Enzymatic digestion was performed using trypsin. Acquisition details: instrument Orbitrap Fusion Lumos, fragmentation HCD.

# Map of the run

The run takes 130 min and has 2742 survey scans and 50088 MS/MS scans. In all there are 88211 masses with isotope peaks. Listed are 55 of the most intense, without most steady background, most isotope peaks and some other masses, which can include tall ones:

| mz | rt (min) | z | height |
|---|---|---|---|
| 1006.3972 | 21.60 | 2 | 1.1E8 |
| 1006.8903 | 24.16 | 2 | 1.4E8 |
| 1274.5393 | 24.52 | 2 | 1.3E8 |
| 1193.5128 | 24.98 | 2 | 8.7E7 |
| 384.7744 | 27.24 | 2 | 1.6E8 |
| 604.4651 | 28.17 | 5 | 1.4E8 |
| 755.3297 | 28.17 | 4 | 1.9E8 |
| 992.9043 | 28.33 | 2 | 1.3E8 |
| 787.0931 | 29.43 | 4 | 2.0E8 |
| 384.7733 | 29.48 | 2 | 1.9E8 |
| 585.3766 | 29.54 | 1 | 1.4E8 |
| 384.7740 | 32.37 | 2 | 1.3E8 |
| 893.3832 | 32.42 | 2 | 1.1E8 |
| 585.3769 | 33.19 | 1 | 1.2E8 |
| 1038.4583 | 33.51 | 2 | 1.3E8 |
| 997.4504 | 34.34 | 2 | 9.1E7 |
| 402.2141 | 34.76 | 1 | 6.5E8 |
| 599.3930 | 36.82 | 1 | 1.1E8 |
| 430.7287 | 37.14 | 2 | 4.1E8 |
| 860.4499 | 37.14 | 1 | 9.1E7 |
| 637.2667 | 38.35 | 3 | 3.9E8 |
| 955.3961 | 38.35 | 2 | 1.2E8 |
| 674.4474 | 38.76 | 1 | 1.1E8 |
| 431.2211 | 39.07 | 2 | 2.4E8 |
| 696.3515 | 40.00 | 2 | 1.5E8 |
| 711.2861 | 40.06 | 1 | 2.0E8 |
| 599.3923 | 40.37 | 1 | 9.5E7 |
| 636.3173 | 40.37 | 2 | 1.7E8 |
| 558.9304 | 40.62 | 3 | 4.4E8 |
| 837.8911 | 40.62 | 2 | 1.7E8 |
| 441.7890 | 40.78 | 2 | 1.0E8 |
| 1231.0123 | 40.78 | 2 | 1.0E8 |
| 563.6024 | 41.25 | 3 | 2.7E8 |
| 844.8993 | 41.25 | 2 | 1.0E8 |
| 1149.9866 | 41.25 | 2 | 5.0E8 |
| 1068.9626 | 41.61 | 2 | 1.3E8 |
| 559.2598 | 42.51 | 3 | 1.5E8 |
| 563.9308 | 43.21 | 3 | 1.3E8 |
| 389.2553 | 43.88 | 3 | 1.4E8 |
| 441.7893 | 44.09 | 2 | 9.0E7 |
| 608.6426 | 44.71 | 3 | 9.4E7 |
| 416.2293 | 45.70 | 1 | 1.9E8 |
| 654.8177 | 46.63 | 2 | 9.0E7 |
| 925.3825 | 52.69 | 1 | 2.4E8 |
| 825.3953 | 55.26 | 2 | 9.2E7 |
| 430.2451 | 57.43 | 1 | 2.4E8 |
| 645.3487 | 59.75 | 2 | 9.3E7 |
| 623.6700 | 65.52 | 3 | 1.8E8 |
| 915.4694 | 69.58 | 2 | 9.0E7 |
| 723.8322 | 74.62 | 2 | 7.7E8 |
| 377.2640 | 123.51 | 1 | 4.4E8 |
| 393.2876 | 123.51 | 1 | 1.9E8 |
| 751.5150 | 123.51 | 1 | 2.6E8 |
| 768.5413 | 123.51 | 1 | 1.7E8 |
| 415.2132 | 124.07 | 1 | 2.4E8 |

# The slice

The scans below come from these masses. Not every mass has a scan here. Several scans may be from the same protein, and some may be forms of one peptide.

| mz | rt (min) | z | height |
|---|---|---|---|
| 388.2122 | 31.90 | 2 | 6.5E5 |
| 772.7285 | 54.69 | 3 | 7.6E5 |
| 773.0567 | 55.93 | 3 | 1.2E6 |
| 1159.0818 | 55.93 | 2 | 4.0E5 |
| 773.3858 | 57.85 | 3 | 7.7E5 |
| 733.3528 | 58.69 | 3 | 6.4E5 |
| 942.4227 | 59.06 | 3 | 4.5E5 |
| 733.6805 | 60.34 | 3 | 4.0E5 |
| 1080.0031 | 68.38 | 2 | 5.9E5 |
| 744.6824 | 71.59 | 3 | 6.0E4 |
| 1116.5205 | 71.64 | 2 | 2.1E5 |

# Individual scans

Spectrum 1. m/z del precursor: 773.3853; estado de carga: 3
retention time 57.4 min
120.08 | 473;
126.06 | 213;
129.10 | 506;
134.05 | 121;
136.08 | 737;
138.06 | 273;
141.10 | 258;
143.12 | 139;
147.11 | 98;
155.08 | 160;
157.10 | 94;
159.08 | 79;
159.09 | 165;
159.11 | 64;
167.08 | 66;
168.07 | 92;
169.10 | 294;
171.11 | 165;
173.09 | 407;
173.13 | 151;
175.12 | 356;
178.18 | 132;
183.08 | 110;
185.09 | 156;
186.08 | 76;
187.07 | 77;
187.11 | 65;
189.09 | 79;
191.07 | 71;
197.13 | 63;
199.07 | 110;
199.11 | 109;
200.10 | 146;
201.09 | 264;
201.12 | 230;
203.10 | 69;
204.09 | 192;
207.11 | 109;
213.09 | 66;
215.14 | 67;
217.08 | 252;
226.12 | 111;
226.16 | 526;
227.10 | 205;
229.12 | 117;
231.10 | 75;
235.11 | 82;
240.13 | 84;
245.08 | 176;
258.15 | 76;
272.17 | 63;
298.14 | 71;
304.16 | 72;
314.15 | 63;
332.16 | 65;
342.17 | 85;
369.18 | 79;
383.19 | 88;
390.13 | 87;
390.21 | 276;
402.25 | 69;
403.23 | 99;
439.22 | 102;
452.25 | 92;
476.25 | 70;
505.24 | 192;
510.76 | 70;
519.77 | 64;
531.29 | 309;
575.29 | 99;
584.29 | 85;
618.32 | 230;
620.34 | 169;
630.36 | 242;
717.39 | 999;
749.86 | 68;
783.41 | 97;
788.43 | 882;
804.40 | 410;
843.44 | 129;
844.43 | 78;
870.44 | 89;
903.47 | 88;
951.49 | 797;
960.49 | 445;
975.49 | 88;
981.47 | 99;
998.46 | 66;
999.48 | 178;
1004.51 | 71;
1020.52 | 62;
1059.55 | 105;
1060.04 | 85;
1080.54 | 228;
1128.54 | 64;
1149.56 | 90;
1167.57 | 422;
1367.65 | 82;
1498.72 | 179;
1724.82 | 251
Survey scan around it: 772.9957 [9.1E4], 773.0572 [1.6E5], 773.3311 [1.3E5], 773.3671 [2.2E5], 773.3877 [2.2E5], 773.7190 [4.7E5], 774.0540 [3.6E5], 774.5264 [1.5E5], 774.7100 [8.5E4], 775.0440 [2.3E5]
Peak identities: y_1 +R (175.12); y_2 +Q(deam) (304.16); y_3 +V (403.23); y_4 +Q (531.29); y_5 +V (630.36); y_6 +S (717.39); y_7 +A (788.43); y_8 +Y (951.49); y_8^2 (476.25); y_9 +E (1080.54); y_10 +S (1167.57); y_10^2 (584.29); y_13 +PSF (1498.72); y_13^2 (749.86); y_15 +PE (1724.82); y_17^2 +PK (975.49); b_2 +AQ(deam) (201.09); b_3 +P (298.14); b_4 +A (369.18); b_10 (1004.51); b_13 +FSE (1367.65); y_10-H2O (1149.56); y_10-H2O^2 (575.29); b_2-H2O (183.08); b_19-NH3^2 (999.48); a_2 (173.09); PA-CO internal (141.10); PS-CO internal (157.10); AS internal (159.08); SV-CO internal (159.11); PS-H2O internal (167.08); PA internal (169.10); PS internal (185.09); SV internal (187.11); SE-CO internal (189.09); SE-H2O internal (199.07); Q(deam)P-CO internal (199.11); VQ(deam)-CO internal (201.12); SF-CO internal (207.11); SE internal (217.08); PK internal (226.16); Q(deam)P internal (227.10); VQ(deam) internal (229.12); SF internal (235.11); ASV-H2O internal (240.13); ASV internal (258.15); PSF-H2O internal (314.15); PSF internal (332.16); PKPE internal (452.25); PAPKPE internal (620.34); imm F (120.08); imm Y (136.08)
Match: AQ(deam)PAPKPEPSFSEYASVQVQ(deam)R
Probability: 85%
Could also be: AQ(deam)PAPKPEPSFSEYASVQ(deam)VQR [5%]

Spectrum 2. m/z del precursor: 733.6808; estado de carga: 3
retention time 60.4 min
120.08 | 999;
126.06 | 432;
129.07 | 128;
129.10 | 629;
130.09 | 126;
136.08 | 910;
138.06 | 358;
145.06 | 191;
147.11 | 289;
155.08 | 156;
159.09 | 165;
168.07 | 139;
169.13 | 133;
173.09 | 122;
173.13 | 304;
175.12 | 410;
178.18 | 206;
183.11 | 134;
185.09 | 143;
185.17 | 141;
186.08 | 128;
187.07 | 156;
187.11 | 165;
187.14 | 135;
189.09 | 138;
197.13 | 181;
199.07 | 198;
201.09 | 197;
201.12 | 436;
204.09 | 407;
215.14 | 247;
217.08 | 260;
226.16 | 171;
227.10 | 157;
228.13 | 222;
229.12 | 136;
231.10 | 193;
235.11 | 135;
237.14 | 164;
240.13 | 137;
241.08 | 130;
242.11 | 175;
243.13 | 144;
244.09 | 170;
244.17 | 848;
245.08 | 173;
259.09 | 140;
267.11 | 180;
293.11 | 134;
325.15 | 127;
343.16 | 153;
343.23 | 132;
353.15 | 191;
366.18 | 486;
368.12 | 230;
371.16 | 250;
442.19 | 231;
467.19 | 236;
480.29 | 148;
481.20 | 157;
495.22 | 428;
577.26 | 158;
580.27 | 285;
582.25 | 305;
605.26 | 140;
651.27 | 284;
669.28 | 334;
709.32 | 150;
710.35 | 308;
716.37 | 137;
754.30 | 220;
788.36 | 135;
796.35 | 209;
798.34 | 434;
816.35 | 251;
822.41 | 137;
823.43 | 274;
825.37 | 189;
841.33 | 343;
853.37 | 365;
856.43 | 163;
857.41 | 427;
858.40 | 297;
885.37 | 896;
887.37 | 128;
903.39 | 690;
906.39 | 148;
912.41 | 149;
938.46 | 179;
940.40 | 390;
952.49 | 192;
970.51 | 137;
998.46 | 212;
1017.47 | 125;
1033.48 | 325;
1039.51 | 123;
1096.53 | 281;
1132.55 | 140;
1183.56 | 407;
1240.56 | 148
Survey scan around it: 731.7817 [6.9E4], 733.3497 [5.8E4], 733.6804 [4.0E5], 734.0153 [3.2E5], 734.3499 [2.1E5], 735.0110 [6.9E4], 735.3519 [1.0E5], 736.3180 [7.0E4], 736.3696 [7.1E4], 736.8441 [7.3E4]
Peak identities: y_1 +K (147.11); y_2 +P (244.17); y_3 +V (343.23); y_4 +H (480.29); y_6 +DD (710.35); y_7 +I (823.43); y_9 +SQ(deam) (1039.51); y_10 +G (1096.53); y_11 +S (1183.56); b_2 +DL (229.12); b_3 +H (366.18); b_4 +E (495.22); b_5 +S (582.25); b_6 +S (669.28); b_7 +F (816.35); b_8 +S (903.39); y_1-H2O (129.10); y_1-NH3 (130.09); y_2-H2O (226.16); b_6-H2O (651.27); b_7-H2O (798.34); b_8-H2O (885.37); b_9-H2O (998.46); a_2 (201.12); a_7 (788.36); DDH internal (368.12); DDHV internal (467.19); IDDH internal (481.20); imm F (120.08)
Match: DLHESSFSLSGSQ(deam)IDDHVPK
Probability: 98%

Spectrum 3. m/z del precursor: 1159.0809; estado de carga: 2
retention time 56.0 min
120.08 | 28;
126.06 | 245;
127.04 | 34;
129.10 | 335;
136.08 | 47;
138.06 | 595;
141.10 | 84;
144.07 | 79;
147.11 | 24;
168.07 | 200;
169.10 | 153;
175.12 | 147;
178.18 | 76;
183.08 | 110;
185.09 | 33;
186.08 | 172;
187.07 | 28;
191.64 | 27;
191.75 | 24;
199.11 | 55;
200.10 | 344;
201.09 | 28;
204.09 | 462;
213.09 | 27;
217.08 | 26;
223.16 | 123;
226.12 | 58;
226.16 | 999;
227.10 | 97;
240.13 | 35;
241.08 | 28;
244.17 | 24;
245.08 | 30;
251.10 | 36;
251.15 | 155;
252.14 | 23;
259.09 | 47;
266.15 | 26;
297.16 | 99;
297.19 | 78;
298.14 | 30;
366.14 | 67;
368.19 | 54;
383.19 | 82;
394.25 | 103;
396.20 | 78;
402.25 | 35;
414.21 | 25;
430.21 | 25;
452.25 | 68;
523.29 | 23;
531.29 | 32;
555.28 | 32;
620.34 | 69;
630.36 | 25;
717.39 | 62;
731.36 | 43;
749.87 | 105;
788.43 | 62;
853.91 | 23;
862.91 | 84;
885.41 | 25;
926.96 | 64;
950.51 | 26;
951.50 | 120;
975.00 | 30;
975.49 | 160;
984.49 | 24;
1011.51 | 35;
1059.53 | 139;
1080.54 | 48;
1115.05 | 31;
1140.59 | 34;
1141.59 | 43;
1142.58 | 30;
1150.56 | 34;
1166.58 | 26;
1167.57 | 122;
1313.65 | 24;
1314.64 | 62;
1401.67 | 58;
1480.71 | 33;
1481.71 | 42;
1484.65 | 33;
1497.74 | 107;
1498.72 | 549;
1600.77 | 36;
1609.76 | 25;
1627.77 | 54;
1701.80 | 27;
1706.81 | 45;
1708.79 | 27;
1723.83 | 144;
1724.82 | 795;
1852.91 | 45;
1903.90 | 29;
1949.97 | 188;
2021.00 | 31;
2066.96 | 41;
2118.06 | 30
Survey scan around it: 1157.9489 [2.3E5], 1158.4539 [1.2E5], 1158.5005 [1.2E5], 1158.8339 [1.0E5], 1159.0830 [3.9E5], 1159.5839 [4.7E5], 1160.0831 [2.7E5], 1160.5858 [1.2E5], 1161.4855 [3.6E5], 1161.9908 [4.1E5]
Compared with scan 1, this peptide measures about 0.99 Da lighter. Shared peaks include scan 1's y_7, y_8, y_9, y_10, y_13, y_13^2, y_15 and y_17^2. Shifted by that mass: scan 1's b_2 to 200.10, b_3 to 297.16, b_4 to 368.19, y_3 to 402.25.
Peak identities: y_1 +R (175.12); y_3 +VQ (402.25); y_4 +Q(deam) (531.29); y_5 +V (630.36); y_6 +S (717.39); y_7 +A (788.43); y_8 +Y (951.50); y_9 +E (1080.54); y_10 +S (1167.57); y_11 +F (1314.64); y_12 +S (1401.67); y_13 +P (1498.72); y_13^2 (749.87); y_14 +E (1627.77); y_15 +P (1724.82); y_15^2 (862.91); y_16 +K (1852.91); y_16^2 (926.96); y_17 +P (1949.97); y_17^2 (975.49); y_18 +A (2021.00); y_19 +P (2118.06); y_19^2 (1059.53); b_2 +AQ (200.10); b_3 +P (297.16); b_4 +A (368.19); b_15 (1600.77); y_13-H2O (1480.71); y_13-NH3 (1481.71); y_14-H2O (1609.76); y_15-H2O (1706.81); y_15-H2O^2 (853.91); y_20-NH3^2 (1115.05); b_2-NH3 (183.08); prec-NH3^2 (1150.56); PA-CO internal (141.10); PA internal (169.10); PS internal (185.09); PE-CO internal (199.11); SE internal (217.08); QP internal (226.12); PK internal (226.16); PE internal (227.10); PAP internal (266.15); APK internal (297.19); PAPK internal (394.25); PKPE internal (452.25); PAPKPE internal (620.34); imm F (120.08); imm Y (136.08)
Match: AQPAPKPEPSFSEYASVQ(deam)VQR
Probability: 90%
Could also be: AQPAPKPEPSFSEYASVQVQ(deam)R [5%]

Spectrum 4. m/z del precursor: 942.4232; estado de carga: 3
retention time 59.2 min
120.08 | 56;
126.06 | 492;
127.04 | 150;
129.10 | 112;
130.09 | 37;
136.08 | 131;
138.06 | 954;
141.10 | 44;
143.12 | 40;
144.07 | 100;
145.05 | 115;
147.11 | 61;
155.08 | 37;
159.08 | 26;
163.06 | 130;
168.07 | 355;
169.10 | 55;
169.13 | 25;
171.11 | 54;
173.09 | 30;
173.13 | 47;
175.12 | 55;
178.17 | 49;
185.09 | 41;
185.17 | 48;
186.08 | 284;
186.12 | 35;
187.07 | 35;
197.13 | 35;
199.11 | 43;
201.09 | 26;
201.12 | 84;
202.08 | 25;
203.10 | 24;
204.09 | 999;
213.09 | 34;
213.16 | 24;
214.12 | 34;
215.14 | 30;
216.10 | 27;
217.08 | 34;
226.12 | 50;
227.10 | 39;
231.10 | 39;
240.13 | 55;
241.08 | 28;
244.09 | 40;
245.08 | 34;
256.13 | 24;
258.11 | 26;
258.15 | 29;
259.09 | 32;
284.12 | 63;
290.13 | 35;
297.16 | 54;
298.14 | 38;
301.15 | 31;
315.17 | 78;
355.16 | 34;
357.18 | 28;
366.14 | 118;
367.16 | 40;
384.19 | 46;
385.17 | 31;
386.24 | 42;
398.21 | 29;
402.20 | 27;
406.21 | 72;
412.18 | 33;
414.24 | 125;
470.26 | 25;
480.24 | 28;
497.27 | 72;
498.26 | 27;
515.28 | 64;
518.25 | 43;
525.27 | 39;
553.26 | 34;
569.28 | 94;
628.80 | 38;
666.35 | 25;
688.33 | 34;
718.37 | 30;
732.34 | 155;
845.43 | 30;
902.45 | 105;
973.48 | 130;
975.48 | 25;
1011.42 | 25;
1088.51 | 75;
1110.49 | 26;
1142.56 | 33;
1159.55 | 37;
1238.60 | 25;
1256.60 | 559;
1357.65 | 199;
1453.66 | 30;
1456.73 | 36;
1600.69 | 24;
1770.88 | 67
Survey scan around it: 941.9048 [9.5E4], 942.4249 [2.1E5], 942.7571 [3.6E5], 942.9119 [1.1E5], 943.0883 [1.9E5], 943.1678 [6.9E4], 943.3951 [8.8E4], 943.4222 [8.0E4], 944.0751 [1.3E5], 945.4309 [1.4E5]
Peak identities: none
Match: no peptide assigned

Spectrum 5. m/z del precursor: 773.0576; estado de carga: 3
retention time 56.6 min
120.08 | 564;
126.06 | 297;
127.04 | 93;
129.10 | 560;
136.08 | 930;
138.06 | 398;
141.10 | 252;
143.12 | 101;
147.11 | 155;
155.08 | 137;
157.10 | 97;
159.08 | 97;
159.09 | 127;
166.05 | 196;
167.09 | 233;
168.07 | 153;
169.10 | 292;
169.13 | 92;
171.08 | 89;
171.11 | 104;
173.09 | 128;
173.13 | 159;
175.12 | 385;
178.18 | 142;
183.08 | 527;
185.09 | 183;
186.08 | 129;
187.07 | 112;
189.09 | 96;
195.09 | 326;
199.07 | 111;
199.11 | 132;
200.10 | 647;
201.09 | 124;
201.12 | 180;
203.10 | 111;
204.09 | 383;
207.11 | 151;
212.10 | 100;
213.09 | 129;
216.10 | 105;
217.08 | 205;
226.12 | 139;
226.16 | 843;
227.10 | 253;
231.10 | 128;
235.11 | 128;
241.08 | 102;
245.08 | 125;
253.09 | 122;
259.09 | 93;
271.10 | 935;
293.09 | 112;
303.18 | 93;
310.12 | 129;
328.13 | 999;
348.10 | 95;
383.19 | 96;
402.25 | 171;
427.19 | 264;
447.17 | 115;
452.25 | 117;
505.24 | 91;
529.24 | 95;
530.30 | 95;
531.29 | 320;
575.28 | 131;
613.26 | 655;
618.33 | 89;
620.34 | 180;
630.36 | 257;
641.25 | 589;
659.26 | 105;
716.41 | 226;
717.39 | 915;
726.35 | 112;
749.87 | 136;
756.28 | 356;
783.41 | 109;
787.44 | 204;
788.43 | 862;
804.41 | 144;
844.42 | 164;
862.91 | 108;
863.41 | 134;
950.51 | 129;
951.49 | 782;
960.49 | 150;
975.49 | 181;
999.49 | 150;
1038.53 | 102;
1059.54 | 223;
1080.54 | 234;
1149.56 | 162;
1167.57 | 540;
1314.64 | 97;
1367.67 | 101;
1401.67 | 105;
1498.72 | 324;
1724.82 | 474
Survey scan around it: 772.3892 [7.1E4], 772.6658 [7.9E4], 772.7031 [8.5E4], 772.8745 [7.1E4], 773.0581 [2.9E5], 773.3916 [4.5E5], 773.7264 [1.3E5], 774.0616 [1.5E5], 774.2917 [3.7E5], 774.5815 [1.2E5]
Same neutral mass as scan 3, in a different charge state. Recurring here: that scan's y_11, y_12, y_13, y_13^2, y_15, y_15^2, y_17^2 and y_19^2.
Peak identities: y_1 +R (175.12); y_2 +Q (303.18); y_3 +V (402.25); y_4 +Q(deam) (531.29); y_5 +V (630.36); y_6 +S (717.39); y_7 +A (788.43); y_8 +Y (951.49); y_9 +E (1080.54); y_10 +S (1167.57); y_11 +F (1314.64); y_12 +S (1401.67); y_13 +P (1498.72); y_13^2 (749.87); y_15 +PE (1724.82); y_15^2 (862.91); y_17^2 +PK (975.49); y_19^2 +PA (1059.54); b_2 +AQ (200.10); y_10-H2O (1149.56); y_10-H2O^2 (575.28); b_2-NH3 (183.08); b_19-NH3^2 (999.49); PKPE internal (452.25); PAPKPE internal (620.34); imm F (120.08); imm Y (136.08); y_15^2 isotope (863.41)
Match: AQPAPKPEPSFSEYASVQ(deam)VQR
Probability: 98%

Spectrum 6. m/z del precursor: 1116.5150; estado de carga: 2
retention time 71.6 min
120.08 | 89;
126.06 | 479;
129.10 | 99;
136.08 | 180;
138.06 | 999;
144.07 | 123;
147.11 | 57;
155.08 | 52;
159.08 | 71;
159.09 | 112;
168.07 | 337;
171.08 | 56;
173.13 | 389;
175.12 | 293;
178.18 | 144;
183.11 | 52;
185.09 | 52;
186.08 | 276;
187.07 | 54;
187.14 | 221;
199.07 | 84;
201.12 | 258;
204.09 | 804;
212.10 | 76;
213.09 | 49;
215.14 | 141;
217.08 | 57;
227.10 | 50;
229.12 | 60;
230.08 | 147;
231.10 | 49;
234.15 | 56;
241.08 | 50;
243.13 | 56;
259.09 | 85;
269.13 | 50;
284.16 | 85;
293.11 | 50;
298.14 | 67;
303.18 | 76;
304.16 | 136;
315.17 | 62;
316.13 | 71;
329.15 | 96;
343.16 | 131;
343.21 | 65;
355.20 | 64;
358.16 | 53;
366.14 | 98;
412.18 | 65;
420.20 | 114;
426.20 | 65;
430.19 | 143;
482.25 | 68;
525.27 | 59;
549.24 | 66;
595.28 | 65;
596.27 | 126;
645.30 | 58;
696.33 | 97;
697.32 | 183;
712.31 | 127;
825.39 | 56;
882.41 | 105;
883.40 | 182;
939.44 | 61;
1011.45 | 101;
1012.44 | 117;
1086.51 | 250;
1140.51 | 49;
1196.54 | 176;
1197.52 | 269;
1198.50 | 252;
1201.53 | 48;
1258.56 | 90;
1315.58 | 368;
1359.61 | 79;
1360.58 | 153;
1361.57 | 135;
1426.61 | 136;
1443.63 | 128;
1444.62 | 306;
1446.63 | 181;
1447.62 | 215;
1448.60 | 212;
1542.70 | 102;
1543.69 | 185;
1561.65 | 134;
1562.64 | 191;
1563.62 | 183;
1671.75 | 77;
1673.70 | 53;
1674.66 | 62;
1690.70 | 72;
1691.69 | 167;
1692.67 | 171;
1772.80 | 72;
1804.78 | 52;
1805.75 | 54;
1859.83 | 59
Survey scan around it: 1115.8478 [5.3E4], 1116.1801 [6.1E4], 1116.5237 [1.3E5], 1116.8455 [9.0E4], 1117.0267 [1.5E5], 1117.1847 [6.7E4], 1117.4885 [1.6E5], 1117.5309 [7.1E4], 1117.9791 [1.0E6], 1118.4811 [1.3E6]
Peak identities: y_1 +R (175.12); y_3 +NM (420.20); y_4 +E (549.24); y_5 +Y (712.31); y_6 +L (825.39); y_7 +N (939.44); y_8 +F (1086.51); y_9 +D (1201.53); y_10 +G (1258.56); y_11 +G (1315.58); y_12 +Q (1443.63); y_13 +V (1542.70); y_14 +Q(deam) (1671.75); y_15 +T (1772.80); y_16 +S (1859.83); b_2 +TI (215.14); y_12-NH3 (1426.61); b_3-H2O (284.16); b_4-H2O (355.20); a_2 (187.14); GGD internal (230.08); imm F (120.08); imm Y (136.08)
Match: TISASTQ(deam)VQGGDFNLYENMR
Probability: 65%
Could also be: TISASTQVQ(deam)GGDFNLYENMR [30%]

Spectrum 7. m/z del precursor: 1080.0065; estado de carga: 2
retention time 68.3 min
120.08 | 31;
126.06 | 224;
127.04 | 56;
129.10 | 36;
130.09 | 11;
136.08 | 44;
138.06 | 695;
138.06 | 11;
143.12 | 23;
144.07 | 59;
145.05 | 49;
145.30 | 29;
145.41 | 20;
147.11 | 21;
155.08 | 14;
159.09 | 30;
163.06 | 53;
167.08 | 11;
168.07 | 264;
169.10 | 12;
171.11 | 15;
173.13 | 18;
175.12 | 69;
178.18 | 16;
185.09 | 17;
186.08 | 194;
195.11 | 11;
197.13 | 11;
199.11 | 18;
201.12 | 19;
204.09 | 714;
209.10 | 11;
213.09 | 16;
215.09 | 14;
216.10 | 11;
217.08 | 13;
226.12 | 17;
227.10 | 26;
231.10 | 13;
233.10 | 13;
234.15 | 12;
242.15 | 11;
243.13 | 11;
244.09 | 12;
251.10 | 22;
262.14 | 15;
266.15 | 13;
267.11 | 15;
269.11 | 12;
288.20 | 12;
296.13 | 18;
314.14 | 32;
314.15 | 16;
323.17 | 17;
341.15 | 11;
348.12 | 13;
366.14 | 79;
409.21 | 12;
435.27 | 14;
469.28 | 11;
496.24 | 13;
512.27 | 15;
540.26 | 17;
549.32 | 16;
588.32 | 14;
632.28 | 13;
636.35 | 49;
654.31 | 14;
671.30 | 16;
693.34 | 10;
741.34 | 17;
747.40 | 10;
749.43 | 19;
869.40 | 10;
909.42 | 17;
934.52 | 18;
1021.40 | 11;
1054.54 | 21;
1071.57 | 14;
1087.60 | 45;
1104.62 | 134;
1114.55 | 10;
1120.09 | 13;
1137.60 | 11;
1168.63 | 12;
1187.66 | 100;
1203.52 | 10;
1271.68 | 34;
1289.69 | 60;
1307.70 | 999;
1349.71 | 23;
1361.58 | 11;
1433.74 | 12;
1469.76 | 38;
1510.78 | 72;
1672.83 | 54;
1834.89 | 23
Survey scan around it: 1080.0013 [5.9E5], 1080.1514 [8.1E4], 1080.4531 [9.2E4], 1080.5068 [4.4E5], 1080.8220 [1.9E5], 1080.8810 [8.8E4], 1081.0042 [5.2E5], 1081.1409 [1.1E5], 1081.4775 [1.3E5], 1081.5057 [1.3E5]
Peak identities: y_1 +R (175.12); y_2 +I (288.20); y_3 +F (435.27); y_4 +N (549.32); y_5 +S (636.35); y_6 +L (749.43); y_8 +AN (934.52); b_2 +GI (171.11); b_3 +A (242.15); b_5 +NL (469.28); a_2 (143.12); HexNAc fragment (138.06); HexNAc fragment (144.07); HexNAc-2H2O (168.07); HexNAc-H2O (186.08); HexNAc (204.09); HexHexNAc (366.14); Y0 (1104.62); Y1 (1307.70); Y2 (1510.78); Y3 (1672.83); Y4 (1834.89); LS-CO internal (173.13); LS internal (201.12); imm F (120.08)
Match: GIANLSNFIR carrying about 1054 Da of N-glycan of unsettled composition
Probability: 90%

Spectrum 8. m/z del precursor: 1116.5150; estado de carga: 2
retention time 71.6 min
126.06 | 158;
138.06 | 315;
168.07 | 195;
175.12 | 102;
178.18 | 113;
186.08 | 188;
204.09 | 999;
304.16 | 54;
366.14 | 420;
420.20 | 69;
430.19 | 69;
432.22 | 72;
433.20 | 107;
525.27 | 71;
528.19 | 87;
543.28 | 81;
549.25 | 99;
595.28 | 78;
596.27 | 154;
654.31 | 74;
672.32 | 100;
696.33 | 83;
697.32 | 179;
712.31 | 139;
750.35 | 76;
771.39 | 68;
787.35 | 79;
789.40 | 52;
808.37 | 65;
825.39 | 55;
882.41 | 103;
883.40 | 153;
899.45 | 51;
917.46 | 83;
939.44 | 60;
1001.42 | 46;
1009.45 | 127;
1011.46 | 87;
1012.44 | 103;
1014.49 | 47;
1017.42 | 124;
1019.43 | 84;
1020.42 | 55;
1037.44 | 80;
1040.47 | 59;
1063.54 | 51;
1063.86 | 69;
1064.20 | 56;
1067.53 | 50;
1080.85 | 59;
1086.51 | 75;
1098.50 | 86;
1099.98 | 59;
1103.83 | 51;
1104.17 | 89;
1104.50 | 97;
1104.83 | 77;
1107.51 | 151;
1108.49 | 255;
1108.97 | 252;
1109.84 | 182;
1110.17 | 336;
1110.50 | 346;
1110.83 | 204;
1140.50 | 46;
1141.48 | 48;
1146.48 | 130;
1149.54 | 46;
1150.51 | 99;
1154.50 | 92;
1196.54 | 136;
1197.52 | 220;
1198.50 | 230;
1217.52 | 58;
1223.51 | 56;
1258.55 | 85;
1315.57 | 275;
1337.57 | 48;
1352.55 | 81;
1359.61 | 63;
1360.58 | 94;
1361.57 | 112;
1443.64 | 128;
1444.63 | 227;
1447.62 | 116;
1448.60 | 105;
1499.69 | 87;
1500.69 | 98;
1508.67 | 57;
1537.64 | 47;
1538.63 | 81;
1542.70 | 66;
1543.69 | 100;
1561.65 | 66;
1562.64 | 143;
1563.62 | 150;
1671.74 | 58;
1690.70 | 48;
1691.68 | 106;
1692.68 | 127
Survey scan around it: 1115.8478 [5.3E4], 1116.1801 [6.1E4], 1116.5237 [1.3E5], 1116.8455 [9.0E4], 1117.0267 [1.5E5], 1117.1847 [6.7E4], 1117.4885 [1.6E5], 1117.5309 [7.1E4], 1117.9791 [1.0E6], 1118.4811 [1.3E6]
Peak identities: y_1 +R (175.12); y_3 +NM (420.20); y_4 +E (549.25); y_5 +Y (712.31); y_6 +L (825.39); y_7 +N (939.44); y_8 +F (1086.51); y_10 +GD (1258.55); y_11 +G (1315.57); y_12 +Q (1443.64); y_13 +V (1542.70); y_14 +Q(deam) (1671.74); y_18^2 (1009.45); b_8 (789.40); b_9 +Q (917.46); y_6-NH3 (808.37); b_6-H2O (543.28); b_7-H2O (672.32); b_8-H2O (771.39); b_9-H2O (899.45); prec-H2O^2 (1107.51)
Match: TISASTQ(deam)VQGGDFNLYENMR
Probability: 95%

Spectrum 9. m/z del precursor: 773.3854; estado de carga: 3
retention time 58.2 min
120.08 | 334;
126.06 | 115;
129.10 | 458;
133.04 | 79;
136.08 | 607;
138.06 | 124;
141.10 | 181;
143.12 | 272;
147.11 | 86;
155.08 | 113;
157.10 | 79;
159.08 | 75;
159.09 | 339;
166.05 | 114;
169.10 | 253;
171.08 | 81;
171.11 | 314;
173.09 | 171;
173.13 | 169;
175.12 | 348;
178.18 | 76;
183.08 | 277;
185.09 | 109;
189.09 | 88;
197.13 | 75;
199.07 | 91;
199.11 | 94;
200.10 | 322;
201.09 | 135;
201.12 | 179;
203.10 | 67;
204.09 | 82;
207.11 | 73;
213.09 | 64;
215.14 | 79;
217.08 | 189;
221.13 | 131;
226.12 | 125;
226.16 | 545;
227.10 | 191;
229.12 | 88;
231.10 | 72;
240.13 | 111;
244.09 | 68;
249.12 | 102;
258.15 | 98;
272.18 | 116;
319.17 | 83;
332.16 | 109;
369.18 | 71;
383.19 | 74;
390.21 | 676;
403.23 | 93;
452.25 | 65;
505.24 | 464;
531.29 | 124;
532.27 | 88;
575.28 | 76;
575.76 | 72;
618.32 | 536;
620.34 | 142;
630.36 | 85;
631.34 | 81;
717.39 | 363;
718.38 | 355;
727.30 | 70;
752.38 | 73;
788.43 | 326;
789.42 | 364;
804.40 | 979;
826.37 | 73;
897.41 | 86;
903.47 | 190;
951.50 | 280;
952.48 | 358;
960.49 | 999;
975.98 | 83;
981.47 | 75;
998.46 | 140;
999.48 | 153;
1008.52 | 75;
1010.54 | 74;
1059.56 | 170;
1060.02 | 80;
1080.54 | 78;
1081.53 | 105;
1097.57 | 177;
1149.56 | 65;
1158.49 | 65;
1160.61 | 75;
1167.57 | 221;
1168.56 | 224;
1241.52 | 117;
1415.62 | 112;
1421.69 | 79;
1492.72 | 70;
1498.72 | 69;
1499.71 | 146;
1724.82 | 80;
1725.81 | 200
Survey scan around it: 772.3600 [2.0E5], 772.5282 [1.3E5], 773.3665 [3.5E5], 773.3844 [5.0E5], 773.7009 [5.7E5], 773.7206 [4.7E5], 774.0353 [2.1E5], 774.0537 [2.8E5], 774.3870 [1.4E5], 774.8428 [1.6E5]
Peak identities: y_1 +R (175.12); y_3 +VQ(deam) (403.23); y_4 +Q(deam) (532.27); y_5 +V (631.34); y_6 +S (718.38); y_7 +A (789.42); y_8 +Y (952.48); y_9 +E (1081.53); y_10 +S (1168.56); y_13 +PSF (1499.71); y_15 +PE (1725.81); y_17^2 +PK (975.98); y_19^2 +PA (1060.02); b_2 +AQ (200.10); b_2-NH3 (183.08); b_19-NH3^2 (999.48); ASV-H2O internal (240.13); ASV internal (258.15); PSF internal (332.16); PKPE internal (452.25); PAPKPE internal (620.34); imm F (120.08); imm Y (136.08)
Match: AQPAPKPEPSFSEYASVQ(deam)VQ(deam)R
Probability: 45%
Could also be: AQ(deam)PAPKPEPSFSEYASVQVQ(deam)R [10%]

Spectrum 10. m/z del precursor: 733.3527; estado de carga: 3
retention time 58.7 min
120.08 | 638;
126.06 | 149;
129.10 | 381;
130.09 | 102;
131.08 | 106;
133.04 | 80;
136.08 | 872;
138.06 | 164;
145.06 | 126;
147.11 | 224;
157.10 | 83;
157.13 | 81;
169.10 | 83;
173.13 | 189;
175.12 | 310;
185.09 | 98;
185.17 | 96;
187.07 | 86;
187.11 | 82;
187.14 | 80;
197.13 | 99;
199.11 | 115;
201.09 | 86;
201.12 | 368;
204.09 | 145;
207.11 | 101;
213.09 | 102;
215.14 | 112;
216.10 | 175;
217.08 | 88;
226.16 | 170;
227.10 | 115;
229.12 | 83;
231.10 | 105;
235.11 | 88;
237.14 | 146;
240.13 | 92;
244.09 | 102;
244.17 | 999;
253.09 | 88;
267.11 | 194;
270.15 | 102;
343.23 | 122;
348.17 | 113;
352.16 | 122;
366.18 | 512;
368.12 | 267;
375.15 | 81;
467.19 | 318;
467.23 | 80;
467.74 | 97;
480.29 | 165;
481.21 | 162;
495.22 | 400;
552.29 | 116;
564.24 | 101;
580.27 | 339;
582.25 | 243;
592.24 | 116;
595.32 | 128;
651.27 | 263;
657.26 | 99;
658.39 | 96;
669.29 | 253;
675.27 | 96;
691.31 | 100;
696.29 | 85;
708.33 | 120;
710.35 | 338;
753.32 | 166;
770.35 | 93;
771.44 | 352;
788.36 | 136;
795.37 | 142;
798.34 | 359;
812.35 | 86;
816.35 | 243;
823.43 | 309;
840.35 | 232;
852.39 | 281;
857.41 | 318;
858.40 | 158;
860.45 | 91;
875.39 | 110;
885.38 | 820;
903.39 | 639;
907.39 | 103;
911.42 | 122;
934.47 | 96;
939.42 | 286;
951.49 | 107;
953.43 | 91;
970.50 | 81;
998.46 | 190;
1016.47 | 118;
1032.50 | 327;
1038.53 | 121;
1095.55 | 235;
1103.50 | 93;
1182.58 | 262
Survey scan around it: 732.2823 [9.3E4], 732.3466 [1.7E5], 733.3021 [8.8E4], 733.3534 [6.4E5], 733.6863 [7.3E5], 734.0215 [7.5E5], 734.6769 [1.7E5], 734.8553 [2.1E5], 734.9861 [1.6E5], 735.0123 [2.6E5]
Against scan 2, the neutral mass is about 0.98 Da lighter. Recurring here: scan 2's b_7, b_8, y_1, y_2, y_3, y_4, y_6 and y_7. Moved by the same mass: that scan's y_9 to 1038.53, y_10 to 1095.55, y_11 to 1182.58.
Peak identities: y_1 +K (147.11); y_2 +P (244.17); y_3 +V (343.23); y_4 +H (480.29); y_5 +D (595.32); y_6 +D (710.35); y_7 +I (823.43); y_8 +Q (951.49); y_9 +S (1038.53); y_10 +G (1095.55); y_11 +S (1182.58); b_2 +DL (229.12); b_3 +H (366.18); b_4 +E (495.22); b_5 +S (582.25); b_6 +S (669.29); b_7 +F (816.35); b_8 +S (903.39); b_9 +L (1016.47); b_10 +S (1103.50); y_1-H2O (129.10); y_1-NH3 (130.09); y_2-H2O (226.16); y_8-NH3 (934.47); y_8-NH3^2 (467.74); b_3-H2O (348.17); b_5-H2O (564.24); b_6-H2O (651.27); b_7-H2O (798.34); b_8-H2O (885.38); b_9-H2O (998.46); a_2 (201.12); a_4 (467.23); a_7 (788.36); a_8 (875.39); SG internal (145.06); VP internal (197.13); SF-CO internal (207.11); SQ internal (216.10); ES internal (217.08); SF internal (235.11); HV internal (237.14); DH internal (253.09); HE internal (267.11); DHV internal (352.16); DDH internal (368.12); DDHV internal (467.19); IDDH internal (481.21); imm F (120.08)
Match: DLHESSFSLSGSQIDDHVPK
Probability: 99%

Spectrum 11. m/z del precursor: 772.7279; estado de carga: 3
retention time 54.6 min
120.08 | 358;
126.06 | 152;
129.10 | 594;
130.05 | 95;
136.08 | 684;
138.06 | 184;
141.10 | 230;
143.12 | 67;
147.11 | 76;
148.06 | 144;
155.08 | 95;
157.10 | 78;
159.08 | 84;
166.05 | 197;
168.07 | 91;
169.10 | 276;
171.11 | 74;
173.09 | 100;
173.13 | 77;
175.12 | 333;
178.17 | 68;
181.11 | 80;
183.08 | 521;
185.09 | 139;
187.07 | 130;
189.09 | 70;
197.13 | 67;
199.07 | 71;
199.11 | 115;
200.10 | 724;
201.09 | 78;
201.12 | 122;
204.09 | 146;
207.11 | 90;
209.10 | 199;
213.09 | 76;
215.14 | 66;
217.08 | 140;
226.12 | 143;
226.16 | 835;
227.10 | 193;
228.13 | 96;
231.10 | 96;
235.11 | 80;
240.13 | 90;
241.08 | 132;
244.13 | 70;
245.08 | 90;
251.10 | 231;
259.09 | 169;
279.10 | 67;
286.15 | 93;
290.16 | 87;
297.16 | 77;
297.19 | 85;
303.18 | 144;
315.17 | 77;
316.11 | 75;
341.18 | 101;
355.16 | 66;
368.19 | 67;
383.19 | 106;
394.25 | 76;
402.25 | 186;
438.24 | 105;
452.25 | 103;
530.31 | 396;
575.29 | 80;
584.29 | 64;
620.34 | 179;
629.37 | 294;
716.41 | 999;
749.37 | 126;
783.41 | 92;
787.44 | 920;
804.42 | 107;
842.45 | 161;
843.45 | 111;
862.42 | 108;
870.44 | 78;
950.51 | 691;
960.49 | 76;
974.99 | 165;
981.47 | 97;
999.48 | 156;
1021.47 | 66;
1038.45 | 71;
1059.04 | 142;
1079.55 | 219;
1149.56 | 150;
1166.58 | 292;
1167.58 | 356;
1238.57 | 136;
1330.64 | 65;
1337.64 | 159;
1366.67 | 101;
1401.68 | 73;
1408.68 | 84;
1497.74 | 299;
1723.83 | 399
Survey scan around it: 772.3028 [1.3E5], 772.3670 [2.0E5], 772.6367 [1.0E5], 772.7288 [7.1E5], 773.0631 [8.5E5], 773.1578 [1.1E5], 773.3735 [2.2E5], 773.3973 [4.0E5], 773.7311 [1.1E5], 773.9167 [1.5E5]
Against scan 3, the neutral mass is about 0.99 Da lighter. Shared peaks include that scan's b_2, b_3, b_4, y_1 and y_3. Moved by the same mass: that scan's y_4 to 530.31, y_5 to 629.37, y_6 to 716.41, y_7 to 787.44, y_8 to 950.51.
Peak identities: y_1 +R (175.12); y_2 +Q (303.18); y_3 +V (402.25); y_4 +Q (530.31); y_5 +V (629.37); y_6 +S (716.41); y_7 +A (787.44); y_8 +Y (950.51); y_9 +E (1079.55); y_10 +S (1166.58); y_13 +PSF (1497.74); y_13^2 (749.37); y_15 +PE (1723.83); y_15^2 (862.42); y_17^2 +PK (974.99); y_19^2 +PA (1059.04); b_2 +AQ (200.10); b_3 +P (297.16); b_4 +A (368.19); b_13 (1366.67); y_2-NH3 (286.15); y_10-NH3 (1149.56); y_10-NH3^2 (575.29); b_2-NH3 (183.08); PA-CO internal (141.10); PS-CO internal (157.10); AS internal (159.08); PA internal (169.10); PS internal (185.09); SE-CO internal (189.09); SE-H2O internal (199.07); PE-CO internal (199.11); SF-CO internal (207.11); SE internal (217.08); QP internal (226.12); PK internal (226.16); PE internal (227.10); VQ internal (228.13); SF internal (235.11); APK internal (297.19); SVQ internal (315.17); PAPK internal (394.25); PKPE internal (452.25); PAPKPE internal (620.34); imm F (120.08); imm Y (136.08); y_10 isotope (1167.58)
Match: AQPAPKPEPSFSEYASVQVQR
Probability: 99%
Probable co-eluting peptide: HAVTVSYFYDSTR [z=2] - b_2 (209.10); y_8 (1038.45); y_10 (1238.57); y_11 (1337.64); y_12 (1408.68)

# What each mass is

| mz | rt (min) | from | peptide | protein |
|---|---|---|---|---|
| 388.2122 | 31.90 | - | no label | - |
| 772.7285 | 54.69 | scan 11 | AQPAPKPEPSFSEYASVQVQR | Sirpa |
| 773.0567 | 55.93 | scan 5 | AQPAPKPEPSFSEYASVQ(deam)VQR | Sirpa |
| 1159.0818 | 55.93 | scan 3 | AQPAPKPEPSFSEYASVQ(deam)VQR (site uncertain) | Sirpa |
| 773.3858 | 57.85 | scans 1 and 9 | AQ(deam)PAPKPEPSFSEYASVQVQ(deam)R (site uncertain) | Sirpa |
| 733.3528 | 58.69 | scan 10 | DLHESSFSLSGSQIDDHVPK | Dpysl5 |
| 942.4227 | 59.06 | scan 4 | no label | - |
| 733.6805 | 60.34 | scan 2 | DLHESSFSLSGSQ(deam)IDDHVPK | Dpysl5 |
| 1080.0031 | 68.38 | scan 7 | GIANLSNFIR plus an N-glycan near 1054 Da; its composition is open | Sirpa |
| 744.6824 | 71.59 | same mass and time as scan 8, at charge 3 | TISASTQ(deam)VQGGDFNLYENMR | Dpysl5 |
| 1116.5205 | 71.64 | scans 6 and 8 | TISASTQ(deam)VQGGDFNLYENMR | Dpysl5 |

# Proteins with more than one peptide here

- Scans 1, 3, 5, 7 and 11: 2 peptides of Tyrosine-protein phosphatase non-receptor type substrate 1 (Sirpa, P97797). These scans cover residues 243-252 and 492-512 of its 513 residues. Scan 9 may belong here too.
- Scans 2, 6, 8 and 10: 2 peptides of Dihydropyrimidinase-related protein 5 (Dpysl5, Q9EQF6). These scans cover residues 412-431 and 527-546 of its 564 residues.